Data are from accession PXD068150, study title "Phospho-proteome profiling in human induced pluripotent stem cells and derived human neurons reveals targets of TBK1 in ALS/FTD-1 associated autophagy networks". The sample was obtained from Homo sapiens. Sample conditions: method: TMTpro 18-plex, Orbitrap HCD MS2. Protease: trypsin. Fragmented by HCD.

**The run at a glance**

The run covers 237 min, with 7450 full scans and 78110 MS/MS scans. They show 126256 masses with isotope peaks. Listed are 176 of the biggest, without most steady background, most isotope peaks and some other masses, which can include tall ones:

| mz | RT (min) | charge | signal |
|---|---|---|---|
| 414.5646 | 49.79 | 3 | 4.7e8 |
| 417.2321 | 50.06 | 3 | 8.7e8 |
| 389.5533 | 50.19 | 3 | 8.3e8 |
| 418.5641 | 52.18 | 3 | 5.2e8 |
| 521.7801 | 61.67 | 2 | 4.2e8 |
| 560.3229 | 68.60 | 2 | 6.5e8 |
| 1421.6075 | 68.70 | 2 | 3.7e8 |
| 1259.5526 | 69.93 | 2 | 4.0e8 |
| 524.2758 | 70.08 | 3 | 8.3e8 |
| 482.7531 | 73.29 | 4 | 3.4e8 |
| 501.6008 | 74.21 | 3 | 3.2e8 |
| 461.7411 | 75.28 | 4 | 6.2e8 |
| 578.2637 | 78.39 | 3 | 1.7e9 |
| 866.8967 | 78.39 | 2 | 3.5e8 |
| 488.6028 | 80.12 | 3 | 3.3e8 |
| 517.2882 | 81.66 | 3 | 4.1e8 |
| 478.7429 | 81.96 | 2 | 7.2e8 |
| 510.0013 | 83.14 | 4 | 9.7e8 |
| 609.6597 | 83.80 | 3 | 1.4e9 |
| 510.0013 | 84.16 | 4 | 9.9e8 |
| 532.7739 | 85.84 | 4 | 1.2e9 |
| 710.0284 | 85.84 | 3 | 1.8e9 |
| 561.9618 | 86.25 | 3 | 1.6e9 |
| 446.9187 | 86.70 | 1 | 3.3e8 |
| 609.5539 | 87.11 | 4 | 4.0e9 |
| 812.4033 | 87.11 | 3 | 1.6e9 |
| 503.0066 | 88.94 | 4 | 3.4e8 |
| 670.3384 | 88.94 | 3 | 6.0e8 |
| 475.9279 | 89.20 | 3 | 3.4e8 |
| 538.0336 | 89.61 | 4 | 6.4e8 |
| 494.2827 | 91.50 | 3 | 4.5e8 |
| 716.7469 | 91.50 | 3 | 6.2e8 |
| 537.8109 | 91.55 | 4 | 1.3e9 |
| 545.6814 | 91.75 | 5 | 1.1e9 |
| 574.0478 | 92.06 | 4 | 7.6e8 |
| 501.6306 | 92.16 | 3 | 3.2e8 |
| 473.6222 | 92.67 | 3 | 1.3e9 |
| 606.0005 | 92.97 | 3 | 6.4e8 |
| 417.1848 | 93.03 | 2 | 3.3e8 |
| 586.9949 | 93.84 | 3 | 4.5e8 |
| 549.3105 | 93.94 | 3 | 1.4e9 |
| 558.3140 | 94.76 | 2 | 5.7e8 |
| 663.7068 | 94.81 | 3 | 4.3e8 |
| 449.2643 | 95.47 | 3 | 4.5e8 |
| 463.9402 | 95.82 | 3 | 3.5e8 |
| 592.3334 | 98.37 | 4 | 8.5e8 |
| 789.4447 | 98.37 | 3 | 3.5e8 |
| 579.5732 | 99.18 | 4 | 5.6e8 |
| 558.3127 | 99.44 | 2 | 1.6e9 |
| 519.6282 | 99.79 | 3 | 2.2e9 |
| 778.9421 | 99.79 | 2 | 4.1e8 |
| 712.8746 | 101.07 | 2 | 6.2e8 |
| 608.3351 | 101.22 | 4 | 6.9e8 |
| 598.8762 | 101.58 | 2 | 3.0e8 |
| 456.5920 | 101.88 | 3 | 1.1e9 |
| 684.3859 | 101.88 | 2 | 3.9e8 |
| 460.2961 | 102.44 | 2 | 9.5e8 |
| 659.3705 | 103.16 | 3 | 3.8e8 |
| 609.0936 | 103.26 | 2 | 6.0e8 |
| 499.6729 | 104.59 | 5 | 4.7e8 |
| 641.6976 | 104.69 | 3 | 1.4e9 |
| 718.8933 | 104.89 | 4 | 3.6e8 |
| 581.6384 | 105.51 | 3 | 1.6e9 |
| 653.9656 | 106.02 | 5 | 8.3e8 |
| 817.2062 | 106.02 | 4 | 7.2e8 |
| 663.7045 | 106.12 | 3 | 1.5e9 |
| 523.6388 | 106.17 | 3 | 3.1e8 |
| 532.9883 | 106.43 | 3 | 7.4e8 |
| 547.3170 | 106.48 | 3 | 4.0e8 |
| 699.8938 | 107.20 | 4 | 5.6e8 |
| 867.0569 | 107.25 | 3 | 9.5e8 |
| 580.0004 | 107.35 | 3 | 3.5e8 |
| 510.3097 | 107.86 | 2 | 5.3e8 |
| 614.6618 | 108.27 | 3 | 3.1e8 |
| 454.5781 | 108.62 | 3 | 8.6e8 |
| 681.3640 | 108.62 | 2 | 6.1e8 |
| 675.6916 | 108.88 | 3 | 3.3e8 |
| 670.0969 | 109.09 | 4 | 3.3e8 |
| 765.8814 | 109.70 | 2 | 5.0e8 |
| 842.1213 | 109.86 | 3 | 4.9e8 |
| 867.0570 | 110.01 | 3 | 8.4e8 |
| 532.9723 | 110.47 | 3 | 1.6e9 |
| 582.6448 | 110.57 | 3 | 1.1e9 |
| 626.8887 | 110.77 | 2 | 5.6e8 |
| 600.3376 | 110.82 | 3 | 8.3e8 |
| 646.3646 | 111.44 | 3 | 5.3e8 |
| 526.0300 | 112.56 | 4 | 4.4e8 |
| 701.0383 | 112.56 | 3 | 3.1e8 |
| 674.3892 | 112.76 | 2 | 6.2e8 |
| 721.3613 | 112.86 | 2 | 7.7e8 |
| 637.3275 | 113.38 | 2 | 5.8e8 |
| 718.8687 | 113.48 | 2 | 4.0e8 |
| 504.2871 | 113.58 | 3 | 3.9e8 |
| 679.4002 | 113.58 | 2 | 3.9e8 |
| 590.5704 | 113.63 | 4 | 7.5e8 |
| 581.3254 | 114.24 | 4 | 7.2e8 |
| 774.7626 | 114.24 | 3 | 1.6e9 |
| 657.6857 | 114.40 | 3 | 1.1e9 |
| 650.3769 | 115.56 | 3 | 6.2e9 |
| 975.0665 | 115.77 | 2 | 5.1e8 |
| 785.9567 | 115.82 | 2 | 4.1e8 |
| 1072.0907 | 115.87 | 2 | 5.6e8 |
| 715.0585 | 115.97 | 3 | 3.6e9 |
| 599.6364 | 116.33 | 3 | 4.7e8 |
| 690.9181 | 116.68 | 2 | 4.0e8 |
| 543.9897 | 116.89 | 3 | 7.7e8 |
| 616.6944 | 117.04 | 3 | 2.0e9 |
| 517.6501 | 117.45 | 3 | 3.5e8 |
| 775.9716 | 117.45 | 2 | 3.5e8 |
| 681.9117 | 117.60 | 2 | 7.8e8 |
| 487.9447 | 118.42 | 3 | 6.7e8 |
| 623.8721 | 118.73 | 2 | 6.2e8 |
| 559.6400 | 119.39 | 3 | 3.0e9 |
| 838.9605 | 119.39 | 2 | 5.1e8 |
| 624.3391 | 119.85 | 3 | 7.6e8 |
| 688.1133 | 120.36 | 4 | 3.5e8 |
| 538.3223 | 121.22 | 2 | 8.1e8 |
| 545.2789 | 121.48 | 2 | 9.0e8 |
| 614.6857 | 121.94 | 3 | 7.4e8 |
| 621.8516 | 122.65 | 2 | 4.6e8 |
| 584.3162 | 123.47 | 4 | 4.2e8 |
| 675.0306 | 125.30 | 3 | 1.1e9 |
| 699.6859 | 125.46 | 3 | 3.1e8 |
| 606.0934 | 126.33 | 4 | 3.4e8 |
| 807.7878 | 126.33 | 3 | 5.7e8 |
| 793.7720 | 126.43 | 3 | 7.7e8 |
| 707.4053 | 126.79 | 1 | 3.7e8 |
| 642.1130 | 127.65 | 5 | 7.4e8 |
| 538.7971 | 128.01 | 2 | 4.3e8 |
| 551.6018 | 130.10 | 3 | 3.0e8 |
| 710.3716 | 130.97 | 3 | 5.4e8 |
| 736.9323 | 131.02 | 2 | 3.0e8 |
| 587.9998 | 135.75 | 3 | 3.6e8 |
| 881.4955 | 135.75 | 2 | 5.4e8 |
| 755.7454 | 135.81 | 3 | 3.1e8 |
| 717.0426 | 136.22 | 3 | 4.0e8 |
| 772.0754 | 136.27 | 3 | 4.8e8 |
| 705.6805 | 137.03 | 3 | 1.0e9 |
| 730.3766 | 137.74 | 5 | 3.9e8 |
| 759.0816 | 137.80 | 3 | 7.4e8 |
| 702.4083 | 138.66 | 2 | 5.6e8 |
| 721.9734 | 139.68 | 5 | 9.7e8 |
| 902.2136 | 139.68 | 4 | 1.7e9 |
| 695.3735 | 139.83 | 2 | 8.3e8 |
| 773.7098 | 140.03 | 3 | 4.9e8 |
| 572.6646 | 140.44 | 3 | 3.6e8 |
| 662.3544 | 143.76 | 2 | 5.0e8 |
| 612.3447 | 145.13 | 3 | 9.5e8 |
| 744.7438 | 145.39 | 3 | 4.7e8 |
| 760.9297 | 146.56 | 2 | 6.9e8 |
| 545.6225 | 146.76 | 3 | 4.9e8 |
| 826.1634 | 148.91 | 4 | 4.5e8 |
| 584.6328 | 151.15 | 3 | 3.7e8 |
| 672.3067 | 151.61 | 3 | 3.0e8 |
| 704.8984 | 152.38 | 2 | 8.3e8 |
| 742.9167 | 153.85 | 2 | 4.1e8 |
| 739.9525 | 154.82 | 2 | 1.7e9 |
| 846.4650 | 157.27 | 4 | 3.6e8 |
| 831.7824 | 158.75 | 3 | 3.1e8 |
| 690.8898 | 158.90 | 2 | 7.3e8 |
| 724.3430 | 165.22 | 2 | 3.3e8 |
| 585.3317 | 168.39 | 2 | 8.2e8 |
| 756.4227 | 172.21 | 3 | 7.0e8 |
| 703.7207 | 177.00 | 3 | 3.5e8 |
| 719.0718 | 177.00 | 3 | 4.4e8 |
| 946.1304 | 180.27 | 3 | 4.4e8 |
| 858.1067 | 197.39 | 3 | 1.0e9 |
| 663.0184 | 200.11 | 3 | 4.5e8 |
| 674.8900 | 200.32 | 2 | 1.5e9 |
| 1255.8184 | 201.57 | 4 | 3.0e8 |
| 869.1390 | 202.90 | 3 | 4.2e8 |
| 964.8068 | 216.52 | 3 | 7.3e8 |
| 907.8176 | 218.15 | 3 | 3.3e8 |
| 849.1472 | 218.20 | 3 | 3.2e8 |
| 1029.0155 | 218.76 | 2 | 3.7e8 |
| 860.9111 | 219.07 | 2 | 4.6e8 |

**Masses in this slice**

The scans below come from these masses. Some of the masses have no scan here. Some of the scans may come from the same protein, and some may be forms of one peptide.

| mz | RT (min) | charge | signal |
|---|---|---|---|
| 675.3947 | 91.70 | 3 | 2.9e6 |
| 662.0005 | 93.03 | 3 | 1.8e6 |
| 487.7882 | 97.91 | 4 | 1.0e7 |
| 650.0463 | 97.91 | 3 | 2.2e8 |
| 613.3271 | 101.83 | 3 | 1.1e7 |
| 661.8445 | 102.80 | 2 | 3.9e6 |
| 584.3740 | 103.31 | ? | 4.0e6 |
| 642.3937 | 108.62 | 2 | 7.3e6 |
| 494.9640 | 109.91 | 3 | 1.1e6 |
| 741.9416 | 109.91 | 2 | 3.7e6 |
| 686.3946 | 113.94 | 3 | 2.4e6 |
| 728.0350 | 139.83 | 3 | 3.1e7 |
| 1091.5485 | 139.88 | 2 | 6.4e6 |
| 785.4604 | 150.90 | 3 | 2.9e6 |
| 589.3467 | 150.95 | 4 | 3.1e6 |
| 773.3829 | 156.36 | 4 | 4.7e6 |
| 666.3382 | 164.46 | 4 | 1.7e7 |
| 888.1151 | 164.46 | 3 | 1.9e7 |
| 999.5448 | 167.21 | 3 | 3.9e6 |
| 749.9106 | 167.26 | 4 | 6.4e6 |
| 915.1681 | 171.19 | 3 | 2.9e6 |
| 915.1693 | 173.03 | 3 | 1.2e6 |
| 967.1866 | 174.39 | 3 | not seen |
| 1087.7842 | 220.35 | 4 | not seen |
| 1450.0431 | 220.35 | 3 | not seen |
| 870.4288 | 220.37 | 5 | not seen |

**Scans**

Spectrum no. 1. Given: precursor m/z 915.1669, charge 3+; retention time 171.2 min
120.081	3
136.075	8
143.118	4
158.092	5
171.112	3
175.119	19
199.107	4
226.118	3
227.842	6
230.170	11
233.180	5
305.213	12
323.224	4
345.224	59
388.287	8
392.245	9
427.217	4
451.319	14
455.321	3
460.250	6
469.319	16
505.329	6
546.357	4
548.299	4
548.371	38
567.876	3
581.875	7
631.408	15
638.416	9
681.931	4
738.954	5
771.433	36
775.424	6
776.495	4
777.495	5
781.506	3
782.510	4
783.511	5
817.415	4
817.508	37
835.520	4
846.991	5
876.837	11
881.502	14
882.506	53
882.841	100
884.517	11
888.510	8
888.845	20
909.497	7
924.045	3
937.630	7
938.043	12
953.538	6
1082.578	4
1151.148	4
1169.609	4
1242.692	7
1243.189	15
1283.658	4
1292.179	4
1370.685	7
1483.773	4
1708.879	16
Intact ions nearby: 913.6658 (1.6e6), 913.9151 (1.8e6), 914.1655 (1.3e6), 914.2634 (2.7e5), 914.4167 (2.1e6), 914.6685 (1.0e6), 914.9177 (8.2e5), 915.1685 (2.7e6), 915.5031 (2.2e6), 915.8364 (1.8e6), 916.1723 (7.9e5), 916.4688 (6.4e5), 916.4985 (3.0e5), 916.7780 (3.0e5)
Best candidate: (tmtpro)-SLK(tmtpro)PGALSNSES(ph)IPTIDGLR (confident)
Marked peaks: 175.119 = y(1) | 345.224 = y(3) | 460.250 = y(4) | 771.433 = y(7) | 884.517 = y(8) | 392.245 = b(1) | 505.329 = b(2) | 937.630 = b(3) | 469.319 = b(3)++ | 546.357 = b(5)++ | 581.875 = b(6)++ | 638.416 = b(7)++ | 681.931 = b(8)++ | 738.954 = b(9)++ | 846.991 = b(11)++ | 158.092 = y(1)-NH3 | 953.538 = y(9)-H3PO4 | 1082.578 = y(10)-H3PO4 | 1169.609 = y(11)-H3PO4 | 1283.658 = y(12)-H3PO4 | 1370.685 = y(13)-H3PO4 | 1483.773 = y(14)-H3PO4 | 1708.879 = y(17)-H3PO4 | 881.502 = b(12)-H3PO4++ | 938.043 = b(13)-H3PO4++ | 1151.148 = b(17)-H3PO4++ | 882.506 = prec-H3PO4+++ | 909.497 = prec-NH3+++ | 143.118 = int. GL-CO | 171.112 = int. GL | 199.107 = int. PT | 226.118 = int. PGA | 427.217 = int. PTID | 305.213 = tag ion | 882.841 = prec-H3PO4+++ isotope

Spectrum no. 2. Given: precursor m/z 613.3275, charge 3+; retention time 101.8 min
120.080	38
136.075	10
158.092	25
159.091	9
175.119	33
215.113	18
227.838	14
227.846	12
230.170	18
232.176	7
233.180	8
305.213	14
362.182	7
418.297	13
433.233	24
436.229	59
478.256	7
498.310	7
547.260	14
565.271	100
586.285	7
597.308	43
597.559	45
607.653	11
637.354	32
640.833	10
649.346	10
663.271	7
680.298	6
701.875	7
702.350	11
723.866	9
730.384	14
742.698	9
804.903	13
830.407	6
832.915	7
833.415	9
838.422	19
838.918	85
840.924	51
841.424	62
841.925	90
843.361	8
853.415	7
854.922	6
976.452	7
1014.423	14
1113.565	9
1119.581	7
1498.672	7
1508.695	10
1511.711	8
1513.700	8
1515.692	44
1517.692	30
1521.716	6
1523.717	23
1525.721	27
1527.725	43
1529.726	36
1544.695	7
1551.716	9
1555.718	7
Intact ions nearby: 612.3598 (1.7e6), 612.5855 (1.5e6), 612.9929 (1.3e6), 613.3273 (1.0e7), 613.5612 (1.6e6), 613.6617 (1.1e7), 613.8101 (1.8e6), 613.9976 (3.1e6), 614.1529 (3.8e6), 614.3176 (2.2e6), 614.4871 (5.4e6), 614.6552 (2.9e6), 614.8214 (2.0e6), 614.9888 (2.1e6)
Best candidate: (tmtpro)-SK(tmtpro)GNYDEGFGR (confident)
Marked peaks: 175.119 = y(1) | 436.229 = y(4) | 565.271 = y(5) | 680.298 = y(6) | 843.361 = y(7) | 1014.423 = y(9) | 723.866 = y(10)++ | 498.310 = b(4)++ | 637.354 = b(6)++ | 701.875 = b(7)++ | 730.384 = b(8)++ | 158.092 = y(1)-NH3 | 215.113 = y(2)-NH3 | 362.182 = y(3)-NH3 | 547.260 = y(5)-H2O | 663.271 = y(6)-NH3 | 607.653 = prec-NH3+++ | 120.080 = imm. F | 136.075 = imm. Y | 305.213 = tag ion

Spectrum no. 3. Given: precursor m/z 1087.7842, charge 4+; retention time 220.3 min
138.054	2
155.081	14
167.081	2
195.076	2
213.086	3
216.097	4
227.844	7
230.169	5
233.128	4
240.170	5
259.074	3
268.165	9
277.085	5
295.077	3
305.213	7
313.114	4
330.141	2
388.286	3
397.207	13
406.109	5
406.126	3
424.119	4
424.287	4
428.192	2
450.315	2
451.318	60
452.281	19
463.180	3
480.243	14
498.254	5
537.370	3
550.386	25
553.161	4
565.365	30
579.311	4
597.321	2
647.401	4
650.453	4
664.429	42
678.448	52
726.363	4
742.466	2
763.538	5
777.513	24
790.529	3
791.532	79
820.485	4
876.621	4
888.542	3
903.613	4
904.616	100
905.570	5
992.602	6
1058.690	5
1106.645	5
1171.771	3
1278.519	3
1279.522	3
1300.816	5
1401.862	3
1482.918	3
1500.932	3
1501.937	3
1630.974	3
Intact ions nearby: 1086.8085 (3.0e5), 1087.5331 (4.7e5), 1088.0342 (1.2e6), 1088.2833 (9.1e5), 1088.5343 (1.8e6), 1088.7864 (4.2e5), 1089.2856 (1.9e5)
Best candidate: (tmtpro)-FLLLLPGLETVEM(ox)M(ox)EES(ph)SGPYSDGTENSQLNVK(tmtpro) (unlikely); alternatively (tmtpro)-FLLLLPGLETVEM(ox)M(ox)EESS(ph)GPYSDGTENSQLNVK(tmtpro) (unlikely); alternatively (tmtpro)-FLLLLPGLETVEM(ox)M(ox)EESSGPYS(ph)DGTENSQLNVK(tmtpro) (unlikely); alternatively (tmtpro)-FLLLLPGLETVEM(ox)M(ox)EESSGPYSDGT(ph)ENSQLNVK(tmtpro) (unlikely)
The doubt is over which residue is modified.
Marked peaks for the leading candidate: 451.318 = y(1) | 550.386 = y(2) | 664.429 = y(3) | 777.513 = y(4) | 905.570 = y(5) | 992.602 = y(6) | 1106.645 = y(7) | 452.281 = b(1) | 565.365 = b(2) | 678.448 = b(3) | 791.532 = b(4) | 904.616 = b(5) | 1058.690 = b(7) | 1171.771 = b(8) | 1300.816 = b(9) | 1401.862 = b(10) | 1500.932 = b(11) | 647.401 = y(3)-NH3 | 888.542 = y(5)-NH3 | 1482.918 = b(11)-H2O | 424.287 = a(1) | 537.370 = a(2) | 650.453 = a(3) | 763.538 = a(4) | 876.621 = a(5) | 155.081 = int. PG | 216.097 = int. SQ | 259.074 = int. EM(ox)-H2O | 268.165 = int. LPG | 277.085 = int. EM(ox) | 295.077 = int. M(ox)M(ox) | 330.141 = int. NSQ | 397.207 = int. PGLE | 406.109 = int. EM(ox)M(ox)-H2O | 406.126 = int. M(ox)EE | 424.119 = int. EM(ox)M(ox) | 463.180 = int. PYSD | 498.254 = int. PGLET | 553.161 = int. EM(ox)M(ox)E | 597.321 = int. PGLETV | 305.213 = tag ion | 1501.937 = b(11) isotope

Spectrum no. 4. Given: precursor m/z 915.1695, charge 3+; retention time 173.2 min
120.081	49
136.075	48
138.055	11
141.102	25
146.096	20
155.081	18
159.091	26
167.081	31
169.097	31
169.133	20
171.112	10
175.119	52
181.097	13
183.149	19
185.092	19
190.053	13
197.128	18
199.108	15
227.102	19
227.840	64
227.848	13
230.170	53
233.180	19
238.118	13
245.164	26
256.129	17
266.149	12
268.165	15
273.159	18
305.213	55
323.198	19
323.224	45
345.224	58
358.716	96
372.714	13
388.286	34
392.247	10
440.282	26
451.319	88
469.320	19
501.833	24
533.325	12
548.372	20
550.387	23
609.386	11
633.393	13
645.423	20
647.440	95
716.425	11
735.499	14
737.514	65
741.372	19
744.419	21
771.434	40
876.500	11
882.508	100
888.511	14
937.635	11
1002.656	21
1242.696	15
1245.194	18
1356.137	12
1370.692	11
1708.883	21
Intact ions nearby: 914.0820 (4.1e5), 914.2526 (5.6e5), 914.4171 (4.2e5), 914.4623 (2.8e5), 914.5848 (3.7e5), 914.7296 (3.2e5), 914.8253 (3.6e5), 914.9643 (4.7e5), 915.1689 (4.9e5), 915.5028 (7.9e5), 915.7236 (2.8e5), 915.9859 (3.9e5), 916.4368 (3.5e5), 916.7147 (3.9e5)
Same precursor as scan 1, but 2 min later. Shared peaks include scan 1's b(1), b(3), b(3)++, y(1), y(3) and y(7).
Best candidate: (tmtpro)-SLK(tmtpro)PGALSNSES(ph)IPTIDGLR (possible); alternatively (tmtpro)-SLK(tmtpro)PGALSNS(ph)ESIPTIDGLR (unlikely); alternatively (tmtpro)-SLK(tmtpro)PGALS(ph)NSESIPTIDGLR (unlikely)
The doubt is over which residue is modified.
Marked peaks for the leading candidate: 175.119 = y(1) | 345.224 = y(3) | 771.434 = y(7) | 392.247 = b(1) | 937.635 = b(3) | 469.320 = b(3)++ | 1370.692 = y(13)-H3PO4 | 1708.883 = y(17)-H3PO4 | 882.508 = prec-H3PO4+++ | 305.213 = tag ion

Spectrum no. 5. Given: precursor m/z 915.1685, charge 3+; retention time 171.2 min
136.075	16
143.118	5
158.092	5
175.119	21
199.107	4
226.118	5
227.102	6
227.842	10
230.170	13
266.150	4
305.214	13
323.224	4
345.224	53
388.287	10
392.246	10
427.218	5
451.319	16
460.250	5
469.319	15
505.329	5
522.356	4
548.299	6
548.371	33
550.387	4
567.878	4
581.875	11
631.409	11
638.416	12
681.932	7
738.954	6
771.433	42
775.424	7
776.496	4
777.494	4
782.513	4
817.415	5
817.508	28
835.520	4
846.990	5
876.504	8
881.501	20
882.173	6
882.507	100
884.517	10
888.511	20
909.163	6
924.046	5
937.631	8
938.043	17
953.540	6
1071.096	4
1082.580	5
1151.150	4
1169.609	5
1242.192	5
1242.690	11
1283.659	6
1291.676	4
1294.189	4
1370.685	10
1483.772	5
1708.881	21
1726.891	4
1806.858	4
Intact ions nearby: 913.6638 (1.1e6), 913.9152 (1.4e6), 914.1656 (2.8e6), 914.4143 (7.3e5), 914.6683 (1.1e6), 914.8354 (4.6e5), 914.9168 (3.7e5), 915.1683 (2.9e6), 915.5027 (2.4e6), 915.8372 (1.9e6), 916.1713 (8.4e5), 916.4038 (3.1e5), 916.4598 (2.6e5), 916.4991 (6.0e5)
The same precursor as scan 1 and at about the same time. The peaks in common include that scan's b(8)++, b(9)++, b(11)++, y(1), y(3), y(4), y(7) and y(8).
Best candidate: (tmtpro)-SLK(tmtpro)PGALSNSES(ph)IPTIDGLR (confident)
Marked peaks: 175.119 = y(1) | 345.224 = y(3) | 460.250 = y(4) | 771.433 = y(7) | 884.517 = y(8) | 1806.858 = y(17) | 392.246 = b(1) | 505.329 = b(2) | 937.631 = b(3) | 469.319 = b(3)++ | 581.875 = b(6)++ | 638.416 = b(7)++ | 681.932 = b(8)++ | 738.954 = b(9)++ | 846.990 = b(11)++ | 158.092 = y(1)-NH3 | 953.540 = y(9)-H3PO4 | 1082.580 = y(10)-H3PO4 | 1169.609 = y(11)-H3PO4 | 1283.659 = y(12)-H3PO4 | 1370.685 = y(13)-H3PO4 | 1483.772 = y(14)-H3PO4 | 1708.881 = y(17)-H3PO4 | 1071.096 = y(18)-H3PO4++ | 881.501 = b(12)-H3PO4++ | 938.043 = b(13)-H3PO4++ | 1151.150 = b(17)-H3PO4++ | 882.507 = prec-H3PO4+++ | 909.163 = prec-H2O+++ | 199.107 = int. PT | 226.118 = int. PGA | 427.218 = int. PTID | 305.214 = tag ion

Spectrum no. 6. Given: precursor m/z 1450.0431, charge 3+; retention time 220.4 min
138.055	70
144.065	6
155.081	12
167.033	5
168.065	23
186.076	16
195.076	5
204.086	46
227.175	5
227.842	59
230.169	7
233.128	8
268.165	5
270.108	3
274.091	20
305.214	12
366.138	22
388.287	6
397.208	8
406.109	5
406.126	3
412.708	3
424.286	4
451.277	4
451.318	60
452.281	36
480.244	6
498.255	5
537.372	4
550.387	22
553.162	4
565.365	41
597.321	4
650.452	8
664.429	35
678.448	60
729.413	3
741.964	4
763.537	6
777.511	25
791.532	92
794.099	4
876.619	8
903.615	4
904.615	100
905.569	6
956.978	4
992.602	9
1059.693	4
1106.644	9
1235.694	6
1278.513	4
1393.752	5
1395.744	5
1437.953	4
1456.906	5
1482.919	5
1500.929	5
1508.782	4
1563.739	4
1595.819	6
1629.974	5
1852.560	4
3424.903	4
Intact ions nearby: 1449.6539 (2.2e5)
Best candidate: (tmtpro)-FLLLLPGLETVEM(ox)M(ox)EES(ph)SGPYSDGTENSQLNVK(tmtpro) (possible); alternatively (tmtpro)-FLLLLPGLETVEM(ox)M(ox)EESS(ph)GPYSDGTENSQLNVK(tmtpro) (possible)
The doubt is over which residue is modified.
Marked peaks for the leading candidate: 451.318 = y(1) | 550.387 = y(2) | 664.429 = y(3) | 777.511 = y(4) | 905.569 = y(5) | 992.602 = y(6) | 1106.644 = y(7) | 1235.694 = y(8) | 1393.752 = y(10) | 1508.782 = y(11) | 1595.819 = y(12) | 956.978 = y(15)++ | 452.281 = b(1) | 565.365 = b(2) | 678.448 = b(3) | 791.532 = b(4) | 904.615 = b(5) | 1500.929 = b(11) | 1629.974 = b(12) | 1482.919 = b(11)-H2O | 424.286 = a(1) | 537.372 = a(2) | 650.452 = a(3) | 763.537 = a(4) | 876.619 = a(5) | 155.081 = int. PG | 227.175 = int. LL | 268.165 = int. LPG | 397.208 = int. PGLE | 406.126 = int. M(ox)EE | 498.255 = int. PGLET | 553.162 = int. EM(ox)M(ox)E | 597.321 = int. PGLETV | 305.214 = tag ion

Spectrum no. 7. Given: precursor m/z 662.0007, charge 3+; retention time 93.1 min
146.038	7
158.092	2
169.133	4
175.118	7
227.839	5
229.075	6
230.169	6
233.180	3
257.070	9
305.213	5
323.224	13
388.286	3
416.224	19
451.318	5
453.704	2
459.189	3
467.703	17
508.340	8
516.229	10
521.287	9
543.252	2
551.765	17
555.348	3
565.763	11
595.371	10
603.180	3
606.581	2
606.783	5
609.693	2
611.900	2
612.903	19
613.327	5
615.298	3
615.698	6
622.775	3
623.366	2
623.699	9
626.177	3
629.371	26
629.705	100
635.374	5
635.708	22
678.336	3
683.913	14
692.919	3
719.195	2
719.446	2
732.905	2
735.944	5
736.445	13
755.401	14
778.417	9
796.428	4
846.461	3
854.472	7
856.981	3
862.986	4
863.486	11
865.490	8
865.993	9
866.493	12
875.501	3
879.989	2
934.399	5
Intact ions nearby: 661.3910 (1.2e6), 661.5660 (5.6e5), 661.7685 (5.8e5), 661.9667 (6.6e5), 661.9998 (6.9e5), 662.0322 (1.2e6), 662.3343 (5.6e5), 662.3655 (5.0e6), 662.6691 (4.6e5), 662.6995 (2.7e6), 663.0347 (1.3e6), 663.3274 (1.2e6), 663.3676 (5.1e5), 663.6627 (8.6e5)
Best candidate: no reliable match

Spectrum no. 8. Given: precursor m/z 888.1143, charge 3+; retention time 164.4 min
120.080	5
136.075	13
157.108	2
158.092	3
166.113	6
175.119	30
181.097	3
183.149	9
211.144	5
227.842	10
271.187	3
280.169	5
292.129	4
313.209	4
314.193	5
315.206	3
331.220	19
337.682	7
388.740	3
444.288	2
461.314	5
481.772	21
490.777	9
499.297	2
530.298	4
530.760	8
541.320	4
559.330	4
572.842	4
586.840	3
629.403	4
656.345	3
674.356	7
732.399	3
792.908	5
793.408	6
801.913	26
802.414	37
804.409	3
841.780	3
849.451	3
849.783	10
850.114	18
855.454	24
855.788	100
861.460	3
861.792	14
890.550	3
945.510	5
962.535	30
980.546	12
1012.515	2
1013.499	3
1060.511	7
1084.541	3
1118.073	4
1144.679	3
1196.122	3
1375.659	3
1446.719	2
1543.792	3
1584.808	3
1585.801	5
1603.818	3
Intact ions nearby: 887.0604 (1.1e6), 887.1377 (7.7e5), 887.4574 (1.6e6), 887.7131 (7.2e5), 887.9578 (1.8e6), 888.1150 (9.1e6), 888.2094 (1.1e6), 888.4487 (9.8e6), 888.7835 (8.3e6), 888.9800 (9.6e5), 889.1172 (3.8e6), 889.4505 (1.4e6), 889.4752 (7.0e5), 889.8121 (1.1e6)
Best candidate: (tmtpro)-RVS(ph)FADPIYQAGLADDIDRR (confident)
Marked peaks: 175.119 = y(1) | 331.220 = y(2) | 166.113 = y(2)++ | 559.330 = y(4) | 280.169 = y(4)++ | 674.356 = y(5) | 337.682 = y(5)++ | 801.913 = y(14)++ | 461.314 = b(1) | 1060.511 = b(6) | 530.760 = b(6)++ | 157.108 = y(1)-H2O | 158.092 = y(1)-NH3 | 313.209 = y(2)-H2O | 314.193 = y(2)-NH3 | 541.320 = y(4)-H2O | 656.345 = y(5)-H2O | 1012.515 = y(9)-H2O | 1013.499 = y(9)-NH3 | 1084.541 = y(10)-NH3 | 1375.659 = y(12)-NH3 | 1584.808 = y(14)-H2O | 1585.801 = y(14)-NH3 | 792.908 = y(14)-H2O++ | 629.403 = b(3)-H3PO4 | 315.206 = b(3)-H3PO4++ | 388.740 = b(4)-H3PO4++ | 962.535 = b(6)-H3PO4 | 481.772 = b(6)-H3PO4++ | 530.298 = b(7)-H3PO4++ | 586.840 = b(8)-H3PO4++ | 732.399 = b(10)-H3PO4++ | 855.454 = prec-H3PO4+++ | 183.149 = int. PI-CO | 211.144 = int. PI | 292.129 = int. YQ | 120.080 = imm. F | 136.075 = imm. Y | 793.408 = y(14)-H2O++ isotope | 802.414 = y(14)++ isotope

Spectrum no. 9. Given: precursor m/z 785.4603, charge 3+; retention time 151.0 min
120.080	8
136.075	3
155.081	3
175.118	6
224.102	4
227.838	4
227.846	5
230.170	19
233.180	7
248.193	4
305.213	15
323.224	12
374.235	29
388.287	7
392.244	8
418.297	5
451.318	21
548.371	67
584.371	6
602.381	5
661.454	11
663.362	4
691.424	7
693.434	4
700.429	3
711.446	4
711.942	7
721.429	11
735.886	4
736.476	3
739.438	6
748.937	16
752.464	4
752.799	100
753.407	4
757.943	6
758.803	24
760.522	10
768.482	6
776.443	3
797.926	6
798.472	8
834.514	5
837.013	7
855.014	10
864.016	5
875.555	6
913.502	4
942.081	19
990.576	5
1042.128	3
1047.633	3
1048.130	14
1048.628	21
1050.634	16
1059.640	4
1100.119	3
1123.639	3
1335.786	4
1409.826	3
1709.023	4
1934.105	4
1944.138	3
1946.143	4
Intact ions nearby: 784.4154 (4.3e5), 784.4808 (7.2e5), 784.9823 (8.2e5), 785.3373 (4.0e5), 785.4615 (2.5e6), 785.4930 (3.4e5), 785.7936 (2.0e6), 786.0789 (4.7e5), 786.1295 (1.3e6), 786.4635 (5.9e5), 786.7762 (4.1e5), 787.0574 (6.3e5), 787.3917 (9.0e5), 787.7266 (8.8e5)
Best candidate: (tmtpro)-S(ph)PLHIK(tmtpro)DDVLPK(tmtpro) (confident)
Marked peaks: 451.318 = y(1) | 548.371 = y(2) | 661.454 = y(3) | 760.522 = y(4) | 875.555 = y(5) | 990.576 = y(6) | 711.942 = y(7)++ | 768.482 = y(8)++ | 837.013 = y(9)++ | 942.081 = y(11)++ | 797.926 = b(8)++ | 584.371 = b(3)-H3PO4 | 721.429 = b(4)-H3PO4 | 834.514 = b(5)-H3PO4 | 691.424 = b(7)-H3PO4++ | 748.937 = b(8)-H3PO4++ | 798.472 = b(9)-H3PO4++ | 1709.023 = b(10)-H3PO4 | 855.014 = b(10)-H3PO4++ | 752.799 = prec-H3PO4+++ | 663.362 = int. K(tmtpro)DD | 776.443 = int. IK(tmtpro)DD | 305.213 = tag ion

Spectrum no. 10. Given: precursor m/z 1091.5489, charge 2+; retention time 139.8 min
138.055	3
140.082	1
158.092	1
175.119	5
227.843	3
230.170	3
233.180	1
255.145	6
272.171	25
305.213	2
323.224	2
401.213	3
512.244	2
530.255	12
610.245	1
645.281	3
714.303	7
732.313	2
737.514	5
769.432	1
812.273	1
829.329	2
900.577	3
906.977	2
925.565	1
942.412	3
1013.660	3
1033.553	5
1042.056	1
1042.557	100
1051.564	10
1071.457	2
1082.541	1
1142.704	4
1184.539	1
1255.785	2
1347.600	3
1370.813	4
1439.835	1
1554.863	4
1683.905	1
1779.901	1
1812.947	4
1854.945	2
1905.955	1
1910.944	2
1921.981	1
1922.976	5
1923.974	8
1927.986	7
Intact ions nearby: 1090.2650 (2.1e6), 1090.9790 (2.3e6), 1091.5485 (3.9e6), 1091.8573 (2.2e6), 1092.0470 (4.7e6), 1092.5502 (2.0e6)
Best candidate: (tmtpro)-K(tmtpro)YIEIDS(ph)DEEPR (confident)
Marked peaks: 175.119 = y(1) | 272.171 = y(2) | 401.213 = y(3) | 530.255 = y(4) | 645.281 = y(5) | 812.273 = y(6) | 737.514 = b(1) | 900.577 = b(2) | 1013.660 = b(3) | 1142.704 = b(4) | 1255.785 = b(5) | 1370.813 = b(6) | 158.092 = y(1)-NH3 | 255.145 = y(2)-NH3 | 512.244 = y(4)-H2O | 714.303 = y(6)-H3PO4 | 829.329 = y(7)-H3PO4 | 942.412 = y(8)-H3PO4 | 1071.457 = y(9)-H3PO4 | 1184.539 = y(10)-H3PO4 | 1347.600 = y(11)-H3PO4 | 1439.835 = b(7)-H3PO4 | 1554.863 = b(8)-H3PO4 | 1683.905 = b(9)-H3PO4 | 1812.947 = b(10)-H3PO4 | 906.977 = b(10)-H3PO4++ | 1042.557 = prec-H3PO4++ | 1082.541 = prec-H2O++ | 305.213 = tag ion

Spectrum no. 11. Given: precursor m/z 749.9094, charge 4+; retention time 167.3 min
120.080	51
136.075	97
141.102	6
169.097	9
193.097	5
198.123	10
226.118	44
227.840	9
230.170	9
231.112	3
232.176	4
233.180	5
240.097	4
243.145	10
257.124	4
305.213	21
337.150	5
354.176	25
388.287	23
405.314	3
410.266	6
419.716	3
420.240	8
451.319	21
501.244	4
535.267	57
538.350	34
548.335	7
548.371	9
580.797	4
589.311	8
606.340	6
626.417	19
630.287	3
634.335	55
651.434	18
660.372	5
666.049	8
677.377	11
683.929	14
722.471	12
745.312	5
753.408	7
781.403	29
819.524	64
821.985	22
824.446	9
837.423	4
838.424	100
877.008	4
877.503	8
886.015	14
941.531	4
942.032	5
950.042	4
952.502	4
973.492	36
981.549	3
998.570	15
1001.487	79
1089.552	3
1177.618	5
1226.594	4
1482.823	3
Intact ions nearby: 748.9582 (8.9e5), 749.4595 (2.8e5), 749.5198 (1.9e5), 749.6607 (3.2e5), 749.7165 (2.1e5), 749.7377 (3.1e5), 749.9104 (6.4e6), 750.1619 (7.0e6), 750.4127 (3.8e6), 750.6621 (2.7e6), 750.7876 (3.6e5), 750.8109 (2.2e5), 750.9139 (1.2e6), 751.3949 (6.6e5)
Best candidate: (tmtpro)-DDVFGYPQQFEDK(tmtpro)PALSK(tmtpro) (confident)
Marked peaks: 451.319 = y(1) | 538.350 = y(2) | 651.434 = y(3) | 722.471 = y(4) | 819.524 = y(5) | 410.266 = y(5)++ | 626.417 = y(6)++ | 683.929 = y(7)++ | 821.985 = y(9)++ | 886.015 = y(10)++ | 950.042 = y(11)++ | 998.570 = y(12)++ | 666.049 = y(12)+++ | 420.240 = b(1) | 535.267 = b(2) | 634.335 = b(3) | 781.403 = b(4) | 838.424 = b(5) | 1001.487 = b(6) | 1226.594 = b(8) | 1089.552 = b(13)++ | 877.008 = y(10)-H2O++ | 877.503 = y(10)-NH3++ | 941.531 = y(11)-NH3++ | 606.340 = a(3) | 753.408 = a(4) | 973.492 = a(6) | 141.102 = int. PA-CO | 169.097 = int. PA | 198.123 = int. PQ-CO | 226.118 = int. PQ | 257.124 = int. QQ | 354.176 = int. PQQ | 501.244 = int. PQQF | 548.335 = int. DK(tmtpro) | 630.287 = int. PQQFE | 677.377 = int. EDK(tmtpro) | 745.312 = int. PQQFED | 824.446 = int. FEDK(tmtpro) | 120.080 = imm. F | 136.075 = imm. Y | 305.213 = tag ion | 942.032 = y(11)-NH3++ isotope

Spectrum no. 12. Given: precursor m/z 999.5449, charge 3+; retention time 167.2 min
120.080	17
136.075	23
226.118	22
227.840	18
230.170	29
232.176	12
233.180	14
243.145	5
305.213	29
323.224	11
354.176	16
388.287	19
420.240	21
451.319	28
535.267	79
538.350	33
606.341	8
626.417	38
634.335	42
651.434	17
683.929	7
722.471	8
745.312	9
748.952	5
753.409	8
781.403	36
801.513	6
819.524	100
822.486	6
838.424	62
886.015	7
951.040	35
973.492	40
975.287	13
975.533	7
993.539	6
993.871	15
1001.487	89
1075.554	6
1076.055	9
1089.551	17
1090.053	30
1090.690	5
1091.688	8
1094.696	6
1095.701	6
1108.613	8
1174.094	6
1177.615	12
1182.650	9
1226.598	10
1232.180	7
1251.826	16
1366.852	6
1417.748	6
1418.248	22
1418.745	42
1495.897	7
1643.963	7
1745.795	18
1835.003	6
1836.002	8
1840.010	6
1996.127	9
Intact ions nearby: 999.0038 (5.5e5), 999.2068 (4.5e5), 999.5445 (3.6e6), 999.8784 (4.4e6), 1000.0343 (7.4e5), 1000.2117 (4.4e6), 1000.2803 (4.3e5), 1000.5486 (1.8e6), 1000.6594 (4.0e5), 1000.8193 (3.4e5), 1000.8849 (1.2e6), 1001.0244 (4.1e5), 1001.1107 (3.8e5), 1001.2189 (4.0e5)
The same neutral mass as scan 11, at another charge and at about the same time. Recurring here: scan 11's y(1), y(2), y(3), y(4), y(5), y(6)++, y(7)++ and y(10)++.
Best candidate: (tmtpro)-DDVFGYPQQFEDK(tmtpro)PALSK(tmtpro) (confident)
Marked peaks: 451.319 = y(1) | 538.350 = y(2) | 651.434 = y(3) | 722.471 = y(4) | 819.524 = y(5) | 1251.826 = y(6) | 626.417 = y(6)++ | 1366.852 = y(7) | 683.929 = y(7)++ | 1495.897 = y(8) | 886.015 = y(10)++ | 1996.127 = y(12) | 1108.613 = y(14)++ | 420.240 = b(1) | 535.267 = b(2) | 634.335 = b(3) | 781.403 = b(4) | 838.424 = b(5) | 1001.487 = b(6) | 1226.598 = b(8) | 1745.795 = b(12) | 1089.551 = b(13)++ | 801.513 = y(5)-H2O | 606.341 = a(3) | 753.409 = a(4) | 973.492 = a(6) | 993.539 = prec-H2O+++ | 993.871 = prec-NH3+++ | 226.118 = int. PQ | 354.176 = int. PQQ | 745.312 = int. PQQFED | 120.080 = imm. F | 136.075 = imm. Y | 305.213 = tag ion | 1090.053 = b(13)++ isotope

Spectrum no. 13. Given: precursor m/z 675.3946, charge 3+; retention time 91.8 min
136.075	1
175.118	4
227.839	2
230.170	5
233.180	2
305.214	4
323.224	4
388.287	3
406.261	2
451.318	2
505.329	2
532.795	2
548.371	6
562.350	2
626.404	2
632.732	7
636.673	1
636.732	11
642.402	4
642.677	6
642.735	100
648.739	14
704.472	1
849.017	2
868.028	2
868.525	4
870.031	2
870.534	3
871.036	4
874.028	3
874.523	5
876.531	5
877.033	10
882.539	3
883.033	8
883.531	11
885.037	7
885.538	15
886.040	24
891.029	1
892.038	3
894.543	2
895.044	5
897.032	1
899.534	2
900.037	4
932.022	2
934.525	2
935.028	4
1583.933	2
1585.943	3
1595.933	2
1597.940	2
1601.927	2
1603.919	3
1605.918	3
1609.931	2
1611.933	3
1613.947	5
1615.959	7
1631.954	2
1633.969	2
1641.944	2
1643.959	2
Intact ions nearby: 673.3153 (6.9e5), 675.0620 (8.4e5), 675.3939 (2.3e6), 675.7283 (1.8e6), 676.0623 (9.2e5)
Best candidate: (tmtpro)-TVS(ph)SK(tmtpro)ERPK(tmtpro) (possible); alternatively (tmtpro)-TVSS(ph)K(tmtpro)ERPK(tmtpro) (possible)
The doubt is over which residue is modified.
Marked peaks for the leading candidate: 451.318 = y(1) | 548.371 = y(2) | 704.472 = y(3) | 406.261 = b(1) | 505.329 = b(2) | 642.735 = prec-H3PO4+++ | 305.214 = tag ion

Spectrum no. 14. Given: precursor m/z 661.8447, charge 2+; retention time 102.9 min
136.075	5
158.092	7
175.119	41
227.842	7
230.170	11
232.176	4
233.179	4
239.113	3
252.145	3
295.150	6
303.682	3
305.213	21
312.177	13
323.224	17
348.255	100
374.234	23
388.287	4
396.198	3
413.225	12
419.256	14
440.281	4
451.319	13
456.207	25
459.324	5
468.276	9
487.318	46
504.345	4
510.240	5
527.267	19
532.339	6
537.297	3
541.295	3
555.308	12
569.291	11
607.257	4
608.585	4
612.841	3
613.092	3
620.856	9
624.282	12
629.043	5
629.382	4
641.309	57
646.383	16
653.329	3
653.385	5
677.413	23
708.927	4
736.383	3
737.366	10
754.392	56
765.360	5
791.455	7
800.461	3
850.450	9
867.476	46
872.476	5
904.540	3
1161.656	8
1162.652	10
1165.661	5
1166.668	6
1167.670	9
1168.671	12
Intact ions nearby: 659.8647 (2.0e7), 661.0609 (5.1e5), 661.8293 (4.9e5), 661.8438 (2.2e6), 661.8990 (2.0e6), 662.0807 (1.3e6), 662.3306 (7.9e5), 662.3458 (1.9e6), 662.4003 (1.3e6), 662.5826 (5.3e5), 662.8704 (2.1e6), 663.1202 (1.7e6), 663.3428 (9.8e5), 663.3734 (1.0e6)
Best candidate: (tmtpro)-C(triox)IINNTHR (probable)
Marked peaks: 175.119 = y(1) | 312.177 = y(2) | 413.225 = y(3) | 527.267 = y(4) | 641.309 = y(5) | 754.392 = y(6) | 867.476 = y(7) | 456.207 = b(1) | 569.291 = b(2) | 158.092 = y(1)-NH3 | 295.150 = y(2)-NH3 | 396.198 = y(3)-NH3 | 510.240 = y(4)-NH3 | 624.282 = y(5)-NH3 | 736.383 = y(6)-H2O | 737.366 = y(6)-NH3 | 850.450 = y(7)-NH3 | 541.295 = a(2) | 653.329 = prec-NH3++ | 239.113 = int. TH | 305.213 = tag ion

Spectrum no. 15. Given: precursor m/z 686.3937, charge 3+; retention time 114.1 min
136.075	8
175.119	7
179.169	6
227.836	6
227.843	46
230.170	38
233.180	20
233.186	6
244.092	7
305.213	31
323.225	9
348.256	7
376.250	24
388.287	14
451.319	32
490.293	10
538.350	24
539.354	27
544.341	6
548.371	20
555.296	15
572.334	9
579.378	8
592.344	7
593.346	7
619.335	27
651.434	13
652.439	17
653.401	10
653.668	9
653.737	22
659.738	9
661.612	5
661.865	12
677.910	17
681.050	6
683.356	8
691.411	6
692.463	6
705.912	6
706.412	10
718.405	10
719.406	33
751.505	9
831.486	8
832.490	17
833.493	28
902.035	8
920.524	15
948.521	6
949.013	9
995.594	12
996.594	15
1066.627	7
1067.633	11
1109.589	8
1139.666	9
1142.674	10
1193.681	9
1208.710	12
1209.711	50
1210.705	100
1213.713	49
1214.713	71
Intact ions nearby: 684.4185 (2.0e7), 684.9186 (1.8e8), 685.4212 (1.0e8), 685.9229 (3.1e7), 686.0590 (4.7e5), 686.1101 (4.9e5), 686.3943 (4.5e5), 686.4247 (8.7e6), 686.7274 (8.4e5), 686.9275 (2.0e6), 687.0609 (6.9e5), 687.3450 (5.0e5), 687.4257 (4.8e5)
Best candidate: (tmtpro)-RQEYLDQQLQK(tmtpro) (likely)
Marked peaks: 451.319 = y(1) | 579.378 = y(2) | 692.463 = y(3) | 1109.589 = b(6) | 555.296 = b(6)++ | 619.335 = b(7)++ | 683.356 = b(8)++ | 661.865 = y(8)-NH3++ | 136.075 = imm. Y | 305.213 = tag ion

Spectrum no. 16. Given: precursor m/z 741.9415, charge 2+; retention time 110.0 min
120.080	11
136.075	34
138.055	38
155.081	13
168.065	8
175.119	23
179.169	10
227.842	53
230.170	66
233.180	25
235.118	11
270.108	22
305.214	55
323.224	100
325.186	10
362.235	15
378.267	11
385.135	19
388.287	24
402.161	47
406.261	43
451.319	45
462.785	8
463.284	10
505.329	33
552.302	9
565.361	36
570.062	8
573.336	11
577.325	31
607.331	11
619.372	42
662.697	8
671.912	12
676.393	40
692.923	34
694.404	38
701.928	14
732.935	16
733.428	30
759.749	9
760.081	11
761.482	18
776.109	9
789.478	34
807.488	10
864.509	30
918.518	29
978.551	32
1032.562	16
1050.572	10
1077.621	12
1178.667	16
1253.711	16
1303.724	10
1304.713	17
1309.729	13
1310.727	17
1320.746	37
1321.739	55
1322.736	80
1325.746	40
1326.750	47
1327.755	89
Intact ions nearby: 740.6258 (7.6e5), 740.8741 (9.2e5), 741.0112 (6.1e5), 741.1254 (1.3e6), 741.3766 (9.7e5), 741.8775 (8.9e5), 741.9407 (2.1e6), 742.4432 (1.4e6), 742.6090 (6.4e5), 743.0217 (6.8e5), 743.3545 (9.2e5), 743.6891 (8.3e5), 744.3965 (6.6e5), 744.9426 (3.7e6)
Best candidate: (tmtpro)-TVNGIENK(tmtpro) (confident)
Marked peaks: 451.319 = y(1) | 565.361 = y(2) | 694.404 = y(3) | 807.488 = y(4) | 864.509 = y(5) | 978.551 = y(6) | 1077.621 = y(7) | 406.261 = b(1) | 505.329 = b(2) | 619.372 = b(3) | 676.393 = b(4) | 789.478 = b(5) | 918.518 = b(6) | 1032.562 = b(7) | 378.267 = a(1) | 761.482 = a(5) | 732.935 = prec-H2O++ | 733.428 = prec-NH3++ | 305.214 = tag ion

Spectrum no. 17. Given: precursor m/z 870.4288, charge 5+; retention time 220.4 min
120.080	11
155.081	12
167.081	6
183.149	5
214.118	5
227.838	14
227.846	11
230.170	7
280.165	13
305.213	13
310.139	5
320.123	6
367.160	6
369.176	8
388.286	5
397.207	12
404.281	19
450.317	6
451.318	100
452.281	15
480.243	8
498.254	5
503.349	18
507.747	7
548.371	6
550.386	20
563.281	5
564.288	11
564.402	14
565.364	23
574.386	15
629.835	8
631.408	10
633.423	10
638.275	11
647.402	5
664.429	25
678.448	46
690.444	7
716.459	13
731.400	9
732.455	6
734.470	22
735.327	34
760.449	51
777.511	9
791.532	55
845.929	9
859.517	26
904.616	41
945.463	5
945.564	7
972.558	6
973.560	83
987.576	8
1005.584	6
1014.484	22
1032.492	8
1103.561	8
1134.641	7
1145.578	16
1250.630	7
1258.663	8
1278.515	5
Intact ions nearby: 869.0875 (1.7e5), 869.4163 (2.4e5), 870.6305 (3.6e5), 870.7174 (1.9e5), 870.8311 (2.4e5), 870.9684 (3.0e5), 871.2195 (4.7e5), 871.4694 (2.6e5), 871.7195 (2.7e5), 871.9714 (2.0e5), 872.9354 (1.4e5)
Best candidate: (tmtpro)-FLLLLPGLETVEM(ox)M(ox)EESSGPYSDGTENS(ph)QLNVK(tmtpro) (unlikely); alternatively (tmtpro)-FLLLLPGLETVEM(ox)M(ox)EES(ph)SGPYSDGTENSQLNVK(tmtpro) (unlikely); alternatively (tmtpro)-FLLLLPGLETVEM(ox)M(ox)EESS(ph)GPYSDGTENSQLNVK(tmtpro) (unlikely); alternatively (tmtpro)-FLLLLPGLET(ph)VEM(ox)M(ox)EESSGPYSDGTENSQLNVK(tmtpro) (unlikely)
The doubt is over which residue is modified.
Marked peaks for the leading candidate: 451.318 = y(1) | 550.386 = y(2) | 664.429 = y(3) | 777.511 = y(4) | 452.281 = b(1) | 565.364 = b(2) | 678.448 = b(3) | 791.532 = b(4) | 904.616 = b(5) | 647.402 = y(3)-NH3 | 397.207 = int. PGLE | 498.254 = int. PGLET | 120.080 = imm. F | 305.213 = tag ion

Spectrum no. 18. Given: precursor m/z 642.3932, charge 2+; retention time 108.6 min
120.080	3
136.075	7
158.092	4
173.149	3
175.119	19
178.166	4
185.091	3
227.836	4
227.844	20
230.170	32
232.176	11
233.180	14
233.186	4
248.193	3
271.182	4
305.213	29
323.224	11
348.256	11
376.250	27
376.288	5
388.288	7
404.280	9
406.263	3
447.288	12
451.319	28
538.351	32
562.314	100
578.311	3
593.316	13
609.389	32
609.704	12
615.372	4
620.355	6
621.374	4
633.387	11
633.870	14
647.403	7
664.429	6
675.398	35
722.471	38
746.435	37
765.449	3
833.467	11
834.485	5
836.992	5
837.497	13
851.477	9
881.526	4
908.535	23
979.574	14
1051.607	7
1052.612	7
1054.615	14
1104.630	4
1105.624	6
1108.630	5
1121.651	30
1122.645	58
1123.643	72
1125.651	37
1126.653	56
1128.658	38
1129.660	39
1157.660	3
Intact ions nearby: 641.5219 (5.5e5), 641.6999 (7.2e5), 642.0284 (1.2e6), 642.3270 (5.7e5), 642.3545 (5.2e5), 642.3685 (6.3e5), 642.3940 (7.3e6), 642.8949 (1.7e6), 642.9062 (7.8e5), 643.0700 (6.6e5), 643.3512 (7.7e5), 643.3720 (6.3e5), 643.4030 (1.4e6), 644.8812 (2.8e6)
Best candidate: (tmtpro)-AADIASK(tmtpro) (confident)
Marked peaks: 451.319 = y(1) | 538.351 = y(2) | 609.389 = y(3) | 722.471 = y(4) | 837.497 = y(5) | 908.535 = y(6) | 376.250 = b(1) | 447.288 = b(2) | 562.314 = b(3) | 675.398 = b(4) | 746.435 = b(5) | 833.467 = b(6) | 348.256 = a(1) | 647.403 = a(4) | 633.387 = prec-H2O++ | 305.213 = tag ion

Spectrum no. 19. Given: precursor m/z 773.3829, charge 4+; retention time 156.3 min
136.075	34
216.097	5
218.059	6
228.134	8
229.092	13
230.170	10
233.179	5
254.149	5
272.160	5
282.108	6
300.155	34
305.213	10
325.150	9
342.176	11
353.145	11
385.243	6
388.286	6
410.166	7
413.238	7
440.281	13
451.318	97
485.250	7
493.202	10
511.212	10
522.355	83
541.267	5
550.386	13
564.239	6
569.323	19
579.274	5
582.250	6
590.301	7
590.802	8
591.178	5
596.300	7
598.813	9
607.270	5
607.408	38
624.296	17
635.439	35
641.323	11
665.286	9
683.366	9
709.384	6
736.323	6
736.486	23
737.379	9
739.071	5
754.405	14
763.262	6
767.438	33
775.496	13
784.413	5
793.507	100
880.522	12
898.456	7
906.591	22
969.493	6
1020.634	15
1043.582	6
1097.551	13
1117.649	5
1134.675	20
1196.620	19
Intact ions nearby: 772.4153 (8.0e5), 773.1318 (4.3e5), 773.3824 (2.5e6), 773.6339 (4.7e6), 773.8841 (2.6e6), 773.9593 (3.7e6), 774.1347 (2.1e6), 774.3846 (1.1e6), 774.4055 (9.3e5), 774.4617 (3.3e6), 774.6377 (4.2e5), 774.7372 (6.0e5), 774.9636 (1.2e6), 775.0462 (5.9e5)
Best candidate: (tmtpro)-TYNTNAQVPDS(ph)AGTATAYLC(cam)GVK(tmtpro) (possible); alternatively (tmtpro)-TYNTNAQVPDSAGT(ph)ATAYLC(cam)GVK(tmtpro) (unlikely); alternatively (tmtpro)-TYNTNAQVPDSAGTAT(ph)AYLC(cam)GVK(tmtpro) (unlikely)
The doubt is over which residue is modified.
Marked peaks for the leading candidate: 451.318 = y(1) | 550.386 = y(2) | 607.408 = y(3) | 767.438 = y(4) | 880.522 = y(5) | 1043.582 = y(6) | 569.323 = b(2) | 683.366 = b(3) | 784.413 = b(4) | 898.456 = b(5) | 969.493 = b(6) | 1097.551 = b(7) | 1196.620 = b(8) | 493.202 = int. YNTN | 136.075 = imm. Y | 305.213 = tag ion

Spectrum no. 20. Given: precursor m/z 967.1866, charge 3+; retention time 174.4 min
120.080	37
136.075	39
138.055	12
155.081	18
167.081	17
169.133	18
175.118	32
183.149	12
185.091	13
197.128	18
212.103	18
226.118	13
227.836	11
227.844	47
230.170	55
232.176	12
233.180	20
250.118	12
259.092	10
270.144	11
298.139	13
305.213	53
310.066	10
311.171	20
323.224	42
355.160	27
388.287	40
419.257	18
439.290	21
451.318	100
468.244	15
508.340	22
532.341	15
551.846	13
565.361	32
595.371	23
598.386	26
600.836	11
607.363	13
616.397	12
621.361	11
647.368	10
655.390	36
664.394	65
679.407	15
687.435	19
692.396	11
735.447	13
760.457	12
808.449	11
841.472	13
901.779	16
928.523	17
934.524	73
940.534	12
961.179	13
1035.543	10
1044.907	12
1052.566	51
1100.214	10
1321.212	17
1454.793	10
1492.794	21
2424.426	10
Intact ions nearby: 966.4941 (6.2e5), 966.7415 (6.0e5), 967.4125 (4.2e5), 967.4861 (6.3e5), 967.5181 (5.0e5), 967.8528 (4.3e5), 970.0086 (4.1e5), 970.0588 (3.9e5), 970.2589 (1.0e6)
Best candidate: (tmtpro)-NIFEK(tmtpro)S(ph)PLTEPNFENK(tmtpro) (confident)
Marked peaks: 451.318 = y(1) | 565.361 = y(2) | 841.472 = y(4) | 1052.566 = y(6) | 1492.794 = y(10) | 419.257 = b(1) | 532.341 = b(2) | 679.407 = b(3) | 808.449 = b(4) | 1035.543 = y(6)-NH3 | 655.390 = b(6)-H3PO4++ | 760.457 = b(8)-H3PO4++ | 934.524 = prec-H3PO4+++ | 961.179 = prec-H2O+++ | 120.080 = imm. F | 305.213 = tag ion

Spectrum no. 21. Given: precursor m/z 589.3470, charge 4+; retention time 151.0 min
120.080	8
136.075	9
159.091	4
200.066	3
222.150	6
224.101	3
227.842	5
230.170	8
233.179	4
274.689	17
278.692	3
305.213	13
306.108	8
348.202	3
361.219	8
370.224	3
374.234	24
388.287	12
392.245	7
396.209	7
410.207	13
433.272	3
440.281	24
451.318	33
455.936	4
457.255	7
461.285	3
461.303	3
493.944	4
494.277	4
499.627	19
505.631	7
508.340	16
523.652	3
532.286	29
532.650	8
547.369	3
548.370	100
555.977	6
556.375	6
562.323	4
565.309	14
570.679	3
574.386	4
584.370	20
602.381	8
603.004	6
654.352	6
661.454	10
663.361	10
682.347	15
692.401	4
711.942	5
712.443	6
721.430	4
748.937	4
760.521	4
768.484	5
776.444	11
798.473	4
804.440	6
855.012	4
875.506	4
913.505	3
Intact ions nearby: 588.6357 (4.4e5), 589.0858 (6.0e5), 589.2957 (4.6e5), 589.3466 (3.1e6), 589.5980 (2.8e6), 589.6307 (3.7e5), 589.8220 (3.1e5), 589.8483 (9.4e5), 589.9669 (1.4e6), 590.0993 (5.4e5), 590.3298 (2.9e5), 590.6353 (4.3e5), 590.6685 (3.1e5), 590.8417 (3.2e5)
The same neutral mass as scan 9, at another charge and at about the same time. Recurring here: scan 9's y(1), y(2), y(3), y(4), y(7)++ and y(8)++.
Best candidate: (tmtpro)-S(ph)PLHIK(tmtpro)DDVLPK(tmtpro) (confident)
Marked peaks: 451.318 = y(1) | 548.370 = y(2) | 274.689 = y(2)++ | 661.454 = y(3) | 760.521 = y(4) | 711.942 = y(7)++ | 768.484 = y(8)++ | 682.347 = b(3) | 410.207 = b(4)++ | 493.944 = b(7)+++ | 532.286 = b(8)+++ | 565.309 = b(9)+++ | 603.004 = b(10)+++ | 584.370 = b(3)-H3PO4 | 721.430 = b(4)-H3PO4 | 361.219 = b(4)-H3PO4++ | 748.937 = b(8)-H3PO4++ | 798.473 = b(9)-H3PO4++ | 855.012 = b(10)-H3PO4++ | 654.352 = a(3) | 348.202 = int. PLH | 461.285 = int. PLHI | 663.361 = int. K(tmtpro)DD | 776.444 = int. IK(tmtpro)DD | 305.213 = tag ion | 494.277 = b(7)+++ isotope | 712.443 = y(7)++ isotope

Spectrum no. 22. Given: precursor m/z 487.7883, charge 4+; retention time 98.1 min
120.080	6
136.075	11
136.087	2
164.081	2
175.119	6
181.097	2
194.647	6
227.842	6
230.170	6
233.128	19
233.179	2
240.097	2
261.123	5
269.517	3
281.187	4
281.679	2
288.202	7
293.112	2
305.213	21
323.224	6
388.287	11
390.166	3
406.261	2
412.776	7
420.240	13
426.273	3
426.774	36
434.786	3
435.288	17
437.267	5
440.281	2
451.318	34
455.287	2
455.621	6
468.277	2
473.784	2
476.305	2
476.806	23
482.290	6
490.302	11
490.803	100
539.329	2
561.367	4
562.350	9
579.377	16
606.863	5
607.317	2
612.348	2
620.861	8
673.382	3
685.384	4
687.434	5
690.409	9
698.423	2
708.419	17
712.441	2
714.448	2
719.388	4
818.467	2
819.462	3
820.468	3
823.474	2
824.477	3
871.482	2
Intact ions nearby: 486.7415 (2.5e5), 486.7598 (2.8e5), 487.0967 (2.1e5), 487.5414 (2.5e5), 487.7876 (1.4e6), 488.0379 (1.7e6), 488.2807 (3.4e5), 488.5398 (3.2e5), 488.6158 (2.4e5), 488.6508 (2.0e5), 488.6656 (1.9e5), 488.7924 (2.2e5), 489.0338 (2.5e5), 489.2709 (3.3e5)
Best candidate: (tmtpro)-DK(tmtpro)QPYEQK(tmtpro) (confident)
Marked peaks: 451.318 = y(1) | 579.377 = y(2) | 708.419 = y(3) | 871.482 = y(4) | 420.240 = b(1) | 426.774 = b(2)++ | 490.803 = b(3)++ | 539.329 = b(4)++ | 620.861 = b(5)++ | 685.384 = b(6)++ | 561.367 = y(2)-H2O | 562.350 = y(2)-NH3 | 281.679 = y(2)-NH3++ | 690.409 = y(3)-H2O | 482.290 = b(3)-NH3++ | 612.348 = b(5)-NH3++ | 233.128 = int. PY-CO | 261.123 = int. PY | 293.112 = int. YE | 390.166 = int. PYE | 136.075 = imm. Y | 305.213 = tag ion

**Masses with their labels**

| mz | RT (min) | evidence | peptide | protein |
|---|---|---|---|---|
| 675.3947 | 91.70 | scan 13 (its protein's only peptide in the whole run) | (tmtpro)-TVS(ph)SK(tmtpro)ERPK(tmtpro) (site uncertain) | UPF2 (rests on one peptide) |
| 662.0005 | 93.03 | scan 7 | unknown | - |
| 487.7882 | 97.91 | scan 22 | (tmtpro)-DK(tmtpro)QPYEQK(tmtpro) | HMGB2 |
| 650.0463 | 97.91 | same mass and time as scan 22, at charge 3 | (tmtpro)-DK(tmtpro)QPYEQK(tmtpro) | HMGB2 |
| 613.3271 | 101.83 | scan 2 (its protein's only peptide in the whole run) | (tmtpro)-SK(tmtpro)GNYDEGFGR | LIMD2 (rests on one peptide) |
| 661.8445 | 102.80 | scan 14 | (tmtpro)-C(triox)IINNTHR | USP9X (or a close relative) |
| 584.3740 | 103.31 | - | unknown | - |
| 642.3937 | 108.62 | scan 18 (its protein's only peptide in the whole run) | (tmtpro)-AADIASK(tmtpro) | ASMTL (rests on one peptide) |
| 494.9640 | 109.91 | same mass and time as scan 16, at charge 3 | (tmtpro)-TVNGIENK(tmtpro) | RIF1 |
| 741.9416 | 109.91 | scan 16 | (tmtpro)-TVNGIENK(tmtpro) | RIF1 |
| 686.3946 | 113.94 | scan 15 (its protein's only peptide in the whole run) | (tmtpro)-RQEYLDQQLQK(tmtpro) (uncertain) | KIF13B, if the peptide is right (rests on one peptide) |
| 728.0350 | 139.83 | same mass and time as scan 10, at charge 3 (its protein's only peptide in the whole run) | (tmtpro)-K(tmtpro)YIEIDS(ph)DEEPR | SDAD1 (rests on one peptide) |
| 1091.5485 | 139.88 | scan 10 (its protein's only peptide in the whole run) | (tmtpro)-K(tmtpro)YIEIDS(ph)DEEPR | SDAD1 (rests on one peptide) |
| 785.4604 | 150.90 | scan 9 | (tmtpro)-S(ph)PLHIK(tmtpro)DDVLPK(tmtpro) | RIF1 |
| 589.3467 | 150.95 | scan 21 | (tmtpro)-S(ph)PLHIK(tmtpro)DDVLPK(tmtpro) | RIF1 |
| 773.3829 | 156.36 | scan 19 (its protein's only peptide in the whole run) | (tmtpro)-TYNTNAQVPDS(ph)AGTATAYLC(cam)GVK(tmtpro) (site uncertain) | ALPL (rests on one peptide) |
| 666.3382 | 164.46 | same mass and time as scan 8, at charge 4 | (tmtpro)-RVS(ph)FADPIYQAGLADDIDRR | RIF1 |
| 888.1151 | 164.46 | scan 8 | (tmtpro)-RVS(ph)FADPIYQAGLADDIDRR | RIF1 |
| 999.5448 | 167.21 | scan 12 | (tmtpro)-DDVFGYPQQFEDK(tmtpro)PALSK(tmtpro) | USP9X |
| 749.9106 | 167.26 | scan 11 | (tmtpro)-DDVFGYPQQFEDK(tmtpro)PALSK(tmtpro) | USP9X |
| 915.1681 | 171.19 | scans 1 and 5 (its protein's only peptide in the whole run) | (tmtpro)-SLK(tmtpro)PGALSNSES(ph)IPTIDGLR | STAMBP (rests on one peptide) |
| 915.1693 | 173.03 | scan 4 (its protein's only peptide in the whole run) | (tmtpro)-SLK(tmtpro)PGALSNSES(ph)IPTIDGLR (site uncertain) | STAMBP (rests on one peptide) |
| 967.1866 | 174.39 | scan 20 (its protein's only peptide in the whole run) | (tmtpro)-NIFEK(tmtpro)S(ph)PLTEPNFENK(tmtpro) | MARCHF8 (rests on one peptide) |
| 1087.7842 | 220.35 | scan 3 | (tmtpro)-FLLLLPGLETVEM(ox)M(ox)EES(ph)SGPYSDGTENSQLNVK(tmtpro) (site uncertain) | RIF1 |
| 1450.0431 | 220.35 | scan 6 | (tmtpro)-FLLLLPGLETVEM(ox)M(ox)EES(ph)SGPYSDGTENSQLNVK(tmtpro) (site uncertain) | RIF1 |
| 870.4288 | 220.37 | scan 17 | (tmtpro)-FLLLLPGLETVEM(ox)M(ox)EESSGPYSDGTENS(ph)QLNVK(tmtpro) (only a guess) | RIF1, if the peptide is right |

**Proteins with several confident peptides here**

- Scans 3, 6, 8, 9, 16 and 21: 4 peptides of Telomere-associated protein RIF1 (RIF1, Q5UIP0). These scans cover residues 962-994, 1454-1465, 2203-2222 and 2383-2390 of its 2472 residues. Scan 17 may belong here too.
- Scans 11, 12 and 14: 2 peptides of Ubiquitin carboxyl-terminal hydrolase 9X (USP9X, Q93008). These scans cover residues 147-154 and 1615-1632 of its 2554 residues. 1 of the peptides could also come from a close relative.